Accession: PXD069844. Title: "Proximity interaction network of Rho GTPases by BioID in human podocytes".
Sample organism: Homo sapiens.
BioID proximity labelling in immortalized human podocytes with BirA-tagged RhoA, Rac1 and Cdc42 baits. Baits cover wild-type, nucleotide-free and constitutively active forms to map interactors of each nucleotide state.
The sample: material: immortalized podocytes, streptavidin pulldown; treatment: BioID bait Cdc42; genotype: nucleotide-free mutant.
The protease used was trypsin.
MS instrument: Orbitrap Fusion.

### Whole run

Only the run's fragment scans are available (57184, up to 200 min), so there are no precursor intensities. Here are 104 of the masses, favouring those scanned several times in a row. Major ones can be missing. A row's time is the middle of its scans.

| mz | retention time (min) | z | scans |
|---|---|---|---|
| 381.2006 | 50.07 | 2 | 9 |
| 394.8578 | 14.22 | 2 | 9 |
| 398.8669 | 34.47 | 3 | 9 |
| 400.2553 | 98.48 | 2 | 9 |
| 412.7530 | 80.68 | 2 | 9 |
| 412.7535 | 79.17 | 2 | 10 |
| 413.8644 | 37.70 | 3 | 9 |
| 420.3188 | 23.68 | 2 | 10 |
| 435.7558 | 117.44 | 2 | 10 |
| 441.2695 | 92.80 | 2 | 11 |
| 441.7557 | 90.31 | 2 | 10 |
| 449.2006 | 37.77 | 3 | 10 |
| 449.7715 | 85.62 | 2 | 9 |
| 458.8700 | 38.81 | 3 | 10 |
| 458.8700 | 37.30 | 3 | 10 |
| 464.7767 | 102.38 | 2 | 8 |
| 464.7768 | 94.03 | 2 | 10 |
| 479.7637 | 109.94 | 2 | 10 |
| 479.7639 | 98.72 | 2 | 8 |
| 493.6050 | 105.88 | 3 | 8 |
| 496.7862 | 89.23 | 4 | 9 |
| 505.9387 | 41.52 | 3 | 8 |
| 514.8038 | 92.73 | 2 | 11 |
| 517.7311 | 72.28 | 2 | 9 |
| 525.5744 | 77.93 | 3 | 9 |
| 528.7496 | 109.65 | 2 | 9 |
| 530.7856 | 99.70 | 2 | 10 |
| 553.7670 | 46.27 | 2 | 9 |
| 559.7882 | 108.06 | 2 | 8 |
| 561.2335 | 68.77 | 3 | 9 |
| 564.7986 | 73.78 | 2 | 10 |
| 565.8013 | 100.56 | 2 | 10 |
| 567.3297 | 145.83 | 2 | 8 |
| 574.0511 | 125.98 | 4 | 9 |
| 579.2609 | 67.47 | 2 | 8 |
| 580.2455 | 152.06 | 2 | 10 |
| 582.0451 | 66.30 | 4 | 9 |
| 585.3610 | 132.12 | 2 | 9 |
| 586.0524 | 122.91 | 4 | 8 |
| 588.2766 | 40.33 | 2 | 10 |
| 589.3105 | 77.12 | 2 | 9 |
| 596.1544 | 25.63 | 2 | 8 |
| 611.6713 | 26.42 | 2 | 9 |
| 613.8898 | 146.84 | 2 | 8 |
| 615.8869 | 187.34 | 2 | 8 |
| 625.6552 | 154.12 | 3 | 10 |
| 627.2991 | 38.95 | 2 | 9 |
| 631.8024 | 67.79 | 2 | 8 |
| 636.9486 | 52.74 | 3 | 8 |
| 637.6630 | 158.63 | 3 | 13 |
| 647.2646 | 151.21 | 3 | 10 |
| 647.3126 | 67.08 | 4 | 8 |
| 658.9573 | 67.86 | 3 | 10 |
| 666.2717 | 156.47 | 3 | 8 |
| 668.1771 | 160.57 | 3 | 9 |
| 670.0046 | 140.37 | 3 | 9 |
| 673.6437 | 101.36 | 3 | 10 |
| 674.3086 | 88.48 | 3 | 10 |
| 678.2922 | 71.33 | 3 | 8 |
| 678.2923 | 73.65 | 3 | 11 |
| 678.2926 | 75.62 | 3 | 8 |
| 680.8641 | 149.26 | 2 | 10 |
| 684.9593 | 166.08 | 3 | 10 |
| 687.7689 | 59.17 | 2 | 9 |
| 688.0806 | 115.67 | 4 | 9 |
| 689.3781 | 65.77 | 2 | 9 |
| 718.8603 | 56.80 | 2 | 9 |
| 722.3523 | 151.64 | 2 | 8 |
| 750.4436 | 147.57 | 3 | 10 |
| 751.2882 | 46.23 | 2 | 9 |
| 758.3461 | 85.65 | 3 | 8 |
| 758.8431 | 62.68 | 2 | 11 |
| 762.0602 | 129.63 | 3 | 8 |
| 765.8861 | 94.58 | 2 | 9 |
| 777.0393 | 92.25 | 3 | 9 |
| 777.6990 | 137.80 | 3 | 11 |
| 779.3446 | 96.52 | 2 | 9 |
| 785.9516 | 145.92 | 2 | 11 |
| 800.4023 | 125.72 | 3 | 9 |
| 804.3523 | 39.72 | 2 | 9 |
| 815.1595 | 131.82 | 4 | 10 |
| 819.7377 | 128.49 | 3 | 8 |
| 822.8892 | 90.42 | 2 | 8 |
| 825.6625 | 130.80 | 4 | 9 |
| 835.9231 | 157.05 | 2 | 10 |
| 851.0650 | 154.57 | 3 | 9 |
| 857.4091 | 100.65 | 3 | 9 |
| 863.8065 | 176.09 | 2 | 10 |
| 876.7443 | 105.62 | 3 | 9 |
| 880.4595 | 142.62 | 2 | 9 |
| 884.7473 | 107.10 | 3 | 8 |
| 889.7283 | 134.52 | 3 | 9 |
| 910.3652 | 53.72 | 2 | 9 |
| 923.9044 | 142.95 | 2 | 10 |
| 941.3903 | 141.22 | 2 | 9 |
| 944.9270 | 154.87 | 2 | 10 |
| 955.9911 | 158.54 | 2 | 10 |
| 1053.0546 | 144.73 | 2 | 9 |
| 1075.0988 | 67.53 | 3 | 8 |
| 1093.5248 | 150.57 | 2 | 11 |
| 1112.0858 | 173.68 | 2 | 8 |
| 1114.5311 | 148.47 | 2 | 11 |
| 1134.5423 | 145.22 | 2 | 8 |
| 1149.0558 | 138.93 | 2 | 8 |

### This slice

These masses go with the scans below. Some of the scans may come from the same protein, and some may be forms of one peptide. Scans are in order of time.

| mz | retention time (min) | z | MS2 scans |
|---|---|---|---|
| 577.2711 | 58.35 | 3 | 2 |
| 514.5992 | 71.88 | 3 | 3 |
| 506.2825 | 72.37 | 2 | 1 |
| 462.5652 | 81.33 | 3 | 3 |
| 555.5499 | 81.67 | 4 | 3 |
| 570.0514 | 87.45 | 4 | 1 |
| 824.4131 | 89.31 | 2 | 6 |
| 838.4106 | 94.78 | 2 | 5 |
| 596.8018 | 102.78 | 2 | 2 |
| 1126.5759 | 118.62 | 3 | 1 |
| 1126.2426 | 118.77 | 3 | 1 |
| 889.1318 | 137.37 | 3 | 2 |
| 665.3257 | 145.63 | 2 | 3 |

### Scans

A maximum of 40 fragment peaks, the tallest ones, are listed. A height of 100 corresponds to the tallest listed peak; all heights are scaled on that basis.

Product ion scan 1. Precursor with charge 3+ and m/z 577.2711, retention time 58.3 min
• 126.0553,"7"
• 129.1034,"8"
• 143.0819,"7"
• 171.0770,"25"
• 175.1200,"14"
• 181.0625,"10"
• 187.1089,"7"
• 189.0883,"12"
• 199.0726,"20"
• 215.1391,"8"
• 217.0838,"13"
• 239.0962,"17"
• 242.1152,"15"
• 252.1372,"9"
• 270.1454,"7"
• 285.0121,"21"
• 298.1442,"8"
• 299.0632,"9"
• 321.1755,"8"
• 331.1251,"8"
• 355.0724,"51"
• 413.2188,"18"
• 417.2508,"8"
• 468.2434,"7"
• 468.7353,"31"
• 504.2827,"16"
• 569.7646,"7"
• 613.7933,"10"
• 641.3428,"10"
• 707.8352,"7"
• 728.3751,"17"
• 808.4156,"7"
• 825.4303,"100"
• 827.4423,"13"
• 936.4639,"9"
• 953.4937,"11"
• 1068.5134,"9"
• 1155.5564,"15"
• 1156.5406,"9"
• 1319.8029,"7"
Matched peaks: y1 (175.1200), y3 (417.2508), y4 (504.2827), y5 (641.3428), y5²⁺ (321.1755), y6 (728.3751), y7 (825.4303), y7²⁺ (413.2188), y8 (953.4937), y9 (1068.5134), y10 (1155.5564), y11²⁺ (613.7933), y13²⁺ (707.8352), b2 (217.0838), y8-NH3 (936.4639), y8-H2O²⁺ (468.2434), y8-NH3²⁺ (468.7353), y10-NH3²⁺ (569.7646), b2-H2O (199.0726), b3-H2O (298.1442), a2 (189.0883), int. SV (187.1089), int. SDQ (331.1251)
Peptide matches:
1) ESVSTASDQPSHSLER [0.99]
From: Partitioning defective 3 homolog (PARD3, Q8TEW0)

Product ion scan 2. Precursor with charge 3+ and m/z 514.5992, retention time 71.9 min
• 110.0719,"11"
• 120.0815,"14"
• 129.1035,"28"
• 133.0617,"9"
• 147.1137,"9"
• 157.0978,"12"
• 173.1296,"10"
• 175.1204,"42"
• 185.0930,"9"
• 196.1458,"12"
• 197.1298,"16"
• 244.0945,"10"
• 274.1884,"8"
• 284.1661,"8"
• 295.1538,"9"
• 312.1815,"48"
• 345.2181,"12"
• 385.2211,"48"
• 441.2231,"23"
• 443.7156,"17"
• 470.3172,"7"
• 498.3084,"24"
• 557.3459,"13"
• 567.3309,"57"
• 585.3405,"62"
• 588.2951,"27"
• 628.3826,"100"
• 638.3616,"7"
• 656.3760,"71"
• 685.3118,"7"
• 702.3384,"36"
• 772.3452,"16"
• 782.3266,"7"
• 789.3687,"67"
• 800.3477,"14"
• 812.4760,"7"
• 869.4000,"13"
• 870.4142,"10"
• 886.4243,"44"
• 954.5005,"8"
Matched peaks: y1 (175.1204), y2 (312.1815), y3 (441.2231), y4 (588.2951), y5 (702.3384), y6 (789.3687), y7 (886.4243), y7²⁺ (443.7156), b3 (385.2211), b4 (498.3084), b5 (585.3405), b6 (656.3760), b9 (954.5005), y2-NH3 (295.1538), y5-NH3 (685.3118), y6-NH3 (772.3452), y7-NH3 (869.4000), b5-H2O (567.3309), b5-H2O²⁺ (284.1661), b6-H2O (638.3616), a5 (557.3459), a6 (628.3826), int. PS-CO (157.0978), int. PS (185.0930), immonium H (110.0719), immonium F (120.0815)
Peptide matches:
1) RVEISAPSNFEHR [0.99]
From: Serine/threonine-protein kinase PAK 4 (PAK4, O96013)

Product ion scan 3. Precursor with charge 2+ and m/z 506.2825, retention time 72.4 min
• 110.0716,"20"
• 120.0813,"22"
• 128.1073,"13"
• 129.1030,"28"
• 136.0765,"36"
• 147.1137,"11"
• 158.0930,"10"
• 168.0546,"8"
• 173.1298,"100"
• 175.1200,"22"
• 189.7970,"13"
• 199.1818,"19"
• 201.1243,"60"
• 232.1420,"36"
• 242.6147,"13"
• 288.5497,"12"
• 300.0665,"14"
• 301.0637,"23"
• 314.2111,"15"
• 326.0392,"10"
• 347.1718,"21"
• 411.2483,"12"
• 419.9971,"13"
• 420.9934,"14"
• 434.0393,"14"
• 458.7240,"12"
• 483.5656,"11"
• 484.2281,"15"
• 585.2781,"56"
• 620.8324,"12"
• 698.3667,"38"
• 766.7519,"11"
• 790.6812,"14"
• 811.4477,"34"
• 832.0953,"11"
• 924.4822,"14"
Matched peaks: y1 (175.1200), y2 (232.1420), y3 (347.1718), y4 (484.2281), y4²⁺ (242.6147), y5 (585.2781), y6 (698.3667), y7 (811.4477), b2 (201.1243), b3 (314.2111), y1-NH3 (158.0930), a2 (173.1298), immonium H (110.0716)
Peptide matches:
1) SILLTHDGR [0.99]
From: Serine/threonine-protein kinase PAK 4 (PAK4, O96013)

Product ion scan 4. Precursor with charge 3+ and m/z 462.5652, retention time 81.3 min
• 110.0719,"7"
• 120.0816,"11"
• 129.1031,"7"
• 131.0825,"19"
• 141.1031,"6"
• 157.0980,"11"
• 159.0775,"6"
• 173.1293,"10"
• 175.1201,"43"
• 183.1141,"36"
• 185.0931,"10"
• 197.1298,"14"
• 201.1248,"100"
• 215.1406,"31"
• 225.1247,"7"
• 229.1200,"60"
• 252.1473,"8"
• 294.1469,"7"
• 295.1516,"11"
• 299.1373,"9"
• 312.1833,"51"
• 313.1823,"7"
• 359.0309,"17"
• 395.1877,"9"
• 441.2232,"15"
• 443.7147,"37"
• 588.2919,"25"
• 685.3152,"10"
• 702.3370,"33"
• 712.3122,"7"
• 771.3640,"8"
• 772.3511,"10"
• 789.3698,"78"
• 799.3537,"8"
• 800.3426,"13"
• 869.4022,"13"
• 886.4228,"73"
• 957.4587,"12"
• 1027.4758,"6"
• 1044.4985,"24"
Relative to scan 2, the neutral mass is about 156.10 Da lighter. The peaks in common include that scan's y1, y2, y3, y4, y5, y6, y7 and y7²⁺. Moved by the same mass: that scan's b3 to 229.1200 (b2 here).
Matched peaks: y1 (175.1201), y2 (312.1833), y3 (441.2232), y4 (588.2919), y5 (702.3370), y6 (789.3698), y6²⁺ (395.1877), y7 (886.4228), y7²⁺ (443.7147), y8 (957.4587), y9 (1044.4985), b2 (229.1200), y2-NH3 (295.1516), y5-NH3 (685.3152), y6-H2O (771.3640), y7-NH3 (869.4022), y9-NH3 (1027.4758), a2 (201.1248), int. SA-CO (131.0825), int. PS-CO (157.0980), int. SA (159.0775), int. PS (185.0931), int. PSN (299.1373), int. PSNFEH (712.3122), immonium H (110.0719), immonium F (120.0816)
Peptide matches:
1) VEISAPSNFEHR [0.99]
From: Serine/threonine-protein kinase PAK 4 (PAK4, O96013)

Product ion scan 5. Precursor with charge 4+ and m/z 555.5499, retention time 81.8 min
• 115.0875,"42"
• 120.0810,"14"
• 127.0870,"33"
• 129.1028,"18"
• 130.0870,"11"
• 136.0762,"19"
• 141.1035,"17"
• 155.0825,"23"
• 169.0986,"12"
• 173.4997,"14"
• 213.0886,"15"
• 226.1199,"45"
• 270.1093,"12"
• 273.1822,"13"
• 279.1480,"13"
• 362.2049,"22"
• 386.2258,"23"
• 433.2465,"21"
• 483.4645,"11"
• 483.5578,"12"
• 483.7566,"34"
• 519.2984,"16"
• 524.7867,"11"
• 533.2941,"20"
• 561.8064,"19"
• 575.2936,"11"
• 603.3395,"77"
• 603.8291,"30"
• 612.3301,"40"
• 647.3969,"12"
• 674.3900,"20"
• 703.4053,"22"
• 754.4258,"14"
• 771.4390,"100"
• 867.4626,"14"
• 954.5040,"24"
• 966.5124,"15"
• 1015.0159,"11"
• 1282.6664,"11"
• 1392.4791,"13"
Matched peaks: y4 (362.2049), y5 (433.2465), y7 (603.3395), y8 (674.3900), y9 (771.4390), y9²⁺ (386.2258), b7 (754.4258), b9 (966.5124), b9²⁺ (483.7566), b10²⁺ (533.2941), b11²⁺ (561.8064), b12²⁺ (612.3301), y1-H2O (129.1028), y1-NH3 (130.0870), b2-H2O (226.1199), b10-NH3²⁺ (524.7867), int. GP-CO (127.0870), int. PA-CO (141.1035), int. GP (155.0825), int. PA (169.0986), int. PD (213.0886), int. GPD (270.1093)
Peptide matches:
1) DKRPLSGPDVGTPQPAGLASGAK [0.90]
From: Serine/threonine-protein kinase PAK 4 (PAK4, O96013)

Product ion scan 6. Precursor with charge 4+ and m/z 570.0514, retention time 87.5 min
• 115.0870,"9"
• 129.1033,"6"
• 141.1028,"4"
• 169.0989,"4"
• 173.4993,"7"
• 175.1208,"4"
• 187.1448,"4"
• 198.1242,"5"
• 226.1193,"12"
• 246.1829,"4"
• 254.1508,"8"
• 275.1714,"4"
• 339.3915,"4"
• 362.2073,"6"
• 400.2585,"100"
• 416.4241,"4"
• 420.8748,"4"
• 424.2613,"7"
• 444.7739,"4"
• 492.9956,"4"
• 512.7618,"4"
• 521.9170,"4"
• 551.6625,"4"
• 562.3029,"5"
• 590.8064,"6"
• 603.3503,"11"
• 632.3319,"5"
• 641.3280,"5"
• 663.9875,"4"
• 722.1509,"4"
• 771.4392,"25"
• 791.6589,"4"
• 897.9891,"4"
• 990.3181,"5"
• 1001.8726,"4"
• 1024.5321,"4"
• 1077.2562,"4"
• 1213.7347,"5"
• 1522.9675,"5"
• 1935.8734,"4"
Matched peaks: y3 (275.1714), y4 (362.2073), y7 (603.3503), y9 (771.4392), b9²⁺ (512.7618), b10²⁺ (562.3029), b11²⁺ (590.8064), b12²⁺ (641.3280), y1-H2O (129.1033), b12-H2O²⁺ (632.3319), int. PAG (226.1193)
Peptide matches:
1) DK[Carboxymethyl]RPLSGPDVGTPQPAGLASGAK [0.35]
2) something unlisted [0.65]
From: Serine/threonine-protein kinase PAK 4 (PAK4, O96013), if the peptide is right

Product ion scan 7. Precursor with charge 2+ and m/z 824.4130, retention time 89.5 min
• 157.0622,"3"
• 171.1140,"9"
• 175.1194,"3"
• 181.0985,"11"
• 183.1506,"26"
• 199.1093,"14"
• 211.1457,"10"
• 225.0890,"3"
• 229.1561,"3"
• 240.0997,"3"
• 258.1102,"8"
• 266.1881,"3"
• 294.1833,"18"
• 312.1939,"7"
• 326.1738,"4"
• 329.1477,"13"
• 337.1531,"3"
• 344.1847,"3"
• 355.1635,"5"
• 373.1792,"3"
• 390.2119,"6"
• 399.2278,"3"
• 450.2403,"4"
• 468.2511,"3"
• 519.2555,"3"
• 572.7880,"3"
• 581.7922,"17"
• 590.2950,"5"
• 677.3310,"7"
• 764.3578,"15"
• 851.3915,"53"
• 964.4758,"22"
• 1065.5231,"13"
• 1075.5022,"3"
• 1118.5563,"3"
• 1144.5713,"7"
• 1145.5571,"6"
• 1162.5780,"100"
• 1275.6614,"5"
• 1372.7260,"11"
Matched peaks: y1 (175.1194), y3 (390.2119), y4 (519.2555), y5 (590.2950), y6 (677.3310), y7 (764.3578), y8 (851.3915), y9 (964.4758), y10 (1065.5231), y11 (1162.5780), y11²⁺ (581.7922), y12 (1275.6614), y13 (1372.7260), y11-H2O (1144.5713), y11-NH3 (1145.5571), y11-H2O²⁺ (572.7880), b2-H2O (157.0622), b3-H2O (258.1102), b4-H2O (355.1635), b5-H2O (468.2511), int. TP-CO (171.1140), int. TP-H2O (181.0985), int. PL-CO (183.1506), int. TP (199.1093), int. PL (211.1457), int. TPL-H2O (294.1833), int. TPL (312.1939), int. STPL (399.2278)
Peptide matches:
1) SSTPLPTISSSAENTR [0.99]
From: Lamina-associated polypeptide 2, isoforms beta/gamma (TMPO, P42167)

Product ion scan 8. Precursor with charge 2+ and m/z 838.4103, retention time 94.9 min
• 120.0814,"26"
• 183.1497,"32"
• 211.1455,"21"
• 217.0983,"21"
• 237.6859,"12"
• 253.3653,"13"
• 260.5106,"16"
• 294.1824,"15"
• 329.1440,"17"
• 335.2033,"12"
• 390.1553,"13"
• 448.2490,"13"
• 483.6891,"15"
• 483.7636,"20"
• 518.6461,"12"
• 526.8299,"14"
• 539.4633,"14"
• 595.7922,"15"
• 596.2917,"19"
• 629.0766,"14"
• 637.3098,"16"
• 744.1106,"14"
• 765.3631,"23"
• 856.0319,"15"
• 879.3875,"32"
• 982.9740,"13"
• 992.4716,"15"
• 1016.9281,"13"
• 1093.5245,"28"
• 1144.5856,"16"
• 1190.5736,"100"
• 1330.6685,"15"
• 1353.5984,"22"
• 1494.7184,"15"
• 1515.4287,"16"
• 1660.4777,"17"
Matched peaks: y8 (879.3875), y9 (992.4716), y10 (1093.5245), y11 (1190.5736), y11²⁺ (595.7922), y11²⁺+i (596.2917)
Peptide matches:
1) SSTPLPTIS[Formyl]SSAENTR [0.10]
2) SSTPLPTISS[Formyl]SAENTR [0.10]
3) SSTPLPTISSS[Formyl]AENTR [0.10]
4) something unlisted [0.70]
These differ only in where the modification sits.
From: Lamina-associated polypeptide 2, isoforms beta/gamma (TMPO, P42167), if the peptide is right

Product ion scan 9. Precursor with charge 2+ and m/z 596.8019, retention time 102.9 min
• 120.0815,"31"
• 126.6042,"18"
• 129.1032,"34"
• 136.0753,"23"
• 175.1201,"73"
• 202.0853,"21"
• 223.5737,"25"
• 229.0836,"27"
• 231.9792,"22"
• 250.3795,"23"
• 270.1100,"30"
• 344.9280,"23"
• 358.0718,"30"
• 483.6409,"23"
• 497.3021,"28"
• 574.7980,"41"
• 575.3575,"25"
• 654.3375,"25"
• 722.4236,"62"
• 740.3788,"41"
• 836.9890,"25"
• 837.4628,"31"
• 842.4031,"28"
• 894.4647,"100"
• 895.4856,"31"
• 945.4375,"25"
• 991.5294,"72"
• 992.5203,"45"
Matched peaks: y1 (175.1201), y5 (575.3575), y6 (722.4236), y7 (837.4628), y8 (894.4647), y9 (991.5294), b2 (202.0853), int. PGD (270.1100), immonium F (120.0815)
Peptide matches:
1) SNPGDFTLSVR [0.99]
From: Tyrosine-protein phosphatase non-receptor type 11 (PTPN11, Q06124)

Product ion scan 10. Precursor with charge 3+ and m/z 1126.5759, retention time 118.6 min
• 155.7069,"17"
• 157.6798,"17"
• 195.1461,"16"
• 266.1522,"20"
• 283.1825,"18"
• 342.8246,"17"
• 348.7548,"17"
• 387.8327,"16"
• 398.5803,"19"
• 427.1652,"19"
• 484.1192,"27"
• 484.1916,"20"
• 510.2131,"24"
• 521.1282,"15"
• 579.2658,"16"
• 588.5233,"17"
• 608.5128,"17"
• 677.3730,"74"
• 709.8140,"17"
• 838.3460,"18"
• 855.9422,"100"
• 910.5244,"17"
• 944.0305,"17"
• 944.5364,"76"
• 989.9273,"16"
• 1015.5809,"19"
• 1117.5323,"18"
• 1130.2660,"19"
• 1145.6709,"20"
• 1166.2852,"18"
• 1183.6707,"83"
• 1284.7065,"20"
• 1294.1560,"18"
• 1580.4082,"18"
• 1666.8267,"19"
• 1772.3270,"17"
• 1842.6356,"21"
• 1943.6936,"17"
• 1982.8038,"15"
Matched peaks: y7 (677.3730), y10 (944.5364), y11 (1015.5809), y13 (1183.6707), y14 (1284.7065), y18²⁺ (855.9422), b18 (1666.8267), int. APP (266.1522), int. PPAC[Carboxymethyl] (427.1652)
Peptide matches:
1) GAPSPGVLGPHASEPQLAPPAC[Carboxymethyl]TPAAPAVPGPPGPR selected as M+1 [0.60]
2) something unlisted [0.40]
From: Serine/threonine-protein kinase PAK 4 (PAK4, O96013), if the peptide is right

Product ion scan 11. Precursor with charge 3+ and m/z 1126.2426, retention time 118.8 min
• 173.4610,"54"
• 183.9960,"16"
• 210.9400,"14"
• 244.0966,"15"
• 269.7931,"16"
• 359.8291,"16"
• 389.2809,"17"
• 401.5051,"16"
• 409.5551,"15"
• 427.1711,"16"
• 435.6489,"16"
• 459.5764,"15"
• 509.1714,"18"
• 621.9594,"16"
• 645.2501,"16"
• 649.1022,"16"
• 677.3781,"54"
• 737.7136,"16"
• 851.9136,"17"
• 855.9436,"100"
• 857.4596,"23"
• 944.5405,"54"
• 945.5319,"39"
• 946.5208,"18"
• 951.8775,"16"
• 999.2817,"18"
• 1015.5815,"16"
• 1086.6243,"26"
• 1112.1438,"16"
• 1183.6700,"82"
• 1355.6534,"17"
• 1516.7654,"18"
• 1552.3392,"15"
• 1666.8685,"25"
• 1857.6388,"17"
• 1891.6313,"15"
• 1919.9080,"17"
Matched peaks: y7 (677.3781), y10 (944.5405), y11 (1015.5815), y12 (1086.6243), y13 (1183.6700), y16 (1516.7654), y18²⁺ (855.9436), b18 (1666.8685), int. PPAC[Carboxymethyl] (427.1711)
Peptide matches:
1) GAPSPGVLGPHASEPQLAPPAC[Carboxymethyl]TPAAPAVPGPPGPR [0.60]
2) something unlisted [0.40]
From: Serine/threonine-protein kinase PAK 4 (PAK4, O96013), if the peptide is right

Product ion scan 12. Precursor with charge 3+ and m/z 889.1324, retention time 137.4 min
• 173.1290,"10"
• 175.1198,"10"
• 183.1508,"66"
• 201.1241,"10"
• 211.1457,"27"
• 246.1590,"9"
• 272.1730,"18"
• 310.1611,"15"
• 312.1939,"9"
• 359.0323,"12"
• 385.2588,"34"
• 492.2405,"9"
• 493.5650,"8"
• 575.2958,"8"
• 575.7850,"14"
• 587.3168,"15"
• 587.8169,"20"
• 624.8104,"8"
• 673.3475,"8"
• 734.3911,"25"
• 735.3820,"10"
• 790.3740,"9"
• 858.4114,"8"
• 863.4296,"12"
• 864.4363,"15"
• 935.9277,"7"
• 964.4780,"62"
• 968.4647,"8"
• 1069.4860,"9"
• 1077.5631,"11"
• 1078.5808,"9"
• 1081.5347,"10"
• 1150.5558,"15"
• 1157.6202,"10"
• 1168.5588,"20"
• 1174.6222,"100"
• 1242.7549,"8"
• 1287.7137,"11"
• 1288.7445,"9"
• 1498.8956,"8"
Matched peaks: y1 (175.1198), y2 (272.1730), y3 (385.2588), y5 (587.3168), y6 (734.3911), y7 (863.4296), y8 (964.4780), y9 (1077.5631), y10 (1174.6222), y10²⁺ (587.8169), y11 (1287.7137), b2 (201.1241), b8 (1081.5347), b9 (1168.5588), b9-H2O (1150.5558), b9-H2O²⁺ (575.7850), a2 (173.1290), int. PI-CO (183.1508), int. PI (211.1457), int. PIT (312.1939), int. K[Biotin]H (492.2405)
Peptide matches:
1) VTGNFK[Biotin]HASPILPITEFSDIPR [0.90]
From: Lamina-associated polypeptide 2, isoforms beta/gamma (TMPO, P42167)

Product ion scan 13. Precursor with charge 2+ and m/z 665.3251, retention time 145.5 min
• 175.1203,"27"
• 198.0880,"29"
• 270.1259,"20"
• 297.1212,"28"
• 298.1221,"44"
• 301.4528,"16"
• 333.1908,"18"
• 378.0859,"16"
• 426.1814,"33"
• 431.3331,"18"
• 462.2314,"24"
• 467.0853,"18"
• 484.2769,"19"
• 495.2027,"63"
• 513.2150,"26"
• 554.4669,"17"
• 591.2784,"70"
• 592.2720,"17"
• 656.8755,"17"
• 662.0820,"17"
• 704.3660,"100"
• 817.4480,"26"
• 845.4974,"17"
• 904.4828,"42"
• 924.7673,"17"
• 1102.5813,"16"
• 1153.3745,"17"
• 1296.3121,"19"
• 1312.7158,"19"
Matched peaks: y1 (175.1203), y3 (333.1908), y4 (462.2314), y5 (591.2784), y6 (704.3660), y7 (817.4480), y8 (904.4828), b2 (298.1221), b3 (426.1814), b4 (513.2150), b4-H2O (495.2027), a2 (270.1259)
Peptide matches:
1) [Gln->pyro-Glu]-QWQSLIEESAR [0.99]
From: Serine/threonine-protein kinase PAK 4 (PAK4, O96013)

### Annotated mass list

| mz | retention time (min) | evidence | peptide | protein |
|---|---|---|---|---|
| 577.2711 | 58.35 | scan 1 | ESVSTASDQPSHSLER | PARD3 |
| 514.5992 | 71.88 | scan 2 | RVEISAPSNFEHR | PAK4 |
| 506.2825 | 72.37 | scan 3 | SILLTHDGR | PAK4 |
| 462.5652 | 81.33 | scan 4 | VEISAPSNFEHR | PAK4 |
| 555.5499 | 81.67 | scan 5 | DKRPLSGPDVGTPQPAGLASGAK | PAK4 |
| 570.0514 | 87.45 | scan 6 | DK[Carboxymethyl]RPLSGPDVGTPQPAGLASGAK (only a guess) | PAK4, if the peptide is right |
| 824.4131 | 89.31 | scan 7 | SSTPLPTISSSAENTR | TMPO |
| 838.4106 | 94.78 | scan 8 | SSTPLPTIS[Formyl]SSAENTR (only a guess) | TMPO, if the peptide is right |
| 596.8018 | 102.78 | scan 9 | SNPGDFTLSVR | PTPN11 |
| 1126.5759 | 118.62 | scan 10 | GAPSPGVLGPHASEPQLAPPAC[Carboxymethyl]TPAAPAVPGPPGPR selected as M+1 (uncertain) | PAK4, if the peptide is right |
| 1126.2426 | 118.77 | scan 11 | GAPSPGVLGPHASEPQLAPPAC[Carboxymethyl]TPAAPAVPGPPGPR (uncertain) | PAK4, if the peptide is right |
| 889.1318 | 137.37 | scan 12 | VTGNFK[Biotin]HASPILPITEFSDIPR | TMPO |
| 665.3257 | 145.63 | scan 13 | [Gln->pyro-Glu]-QWQSLIEESAR | PAK4 |

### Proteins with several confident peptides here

- Scans 2, 3, 4, 5 and 13: 5 peptides of Serine/threonine-protein kinase PAK 4 (PAK4, O96013). These scans cover residues 8-20, 38-48, 176-198 and 445-453 of its 591 residues. Scans 6, 10 and 11 may belong here too.
- Scans 7 and 12: 2 peptides of Lamina-associated polypeptide 2, isoforms beta/gamma (TMPO, P42167). These scans cover residues 158-173 and 298-319 of its 454 residues. Scan 8 may belong here too.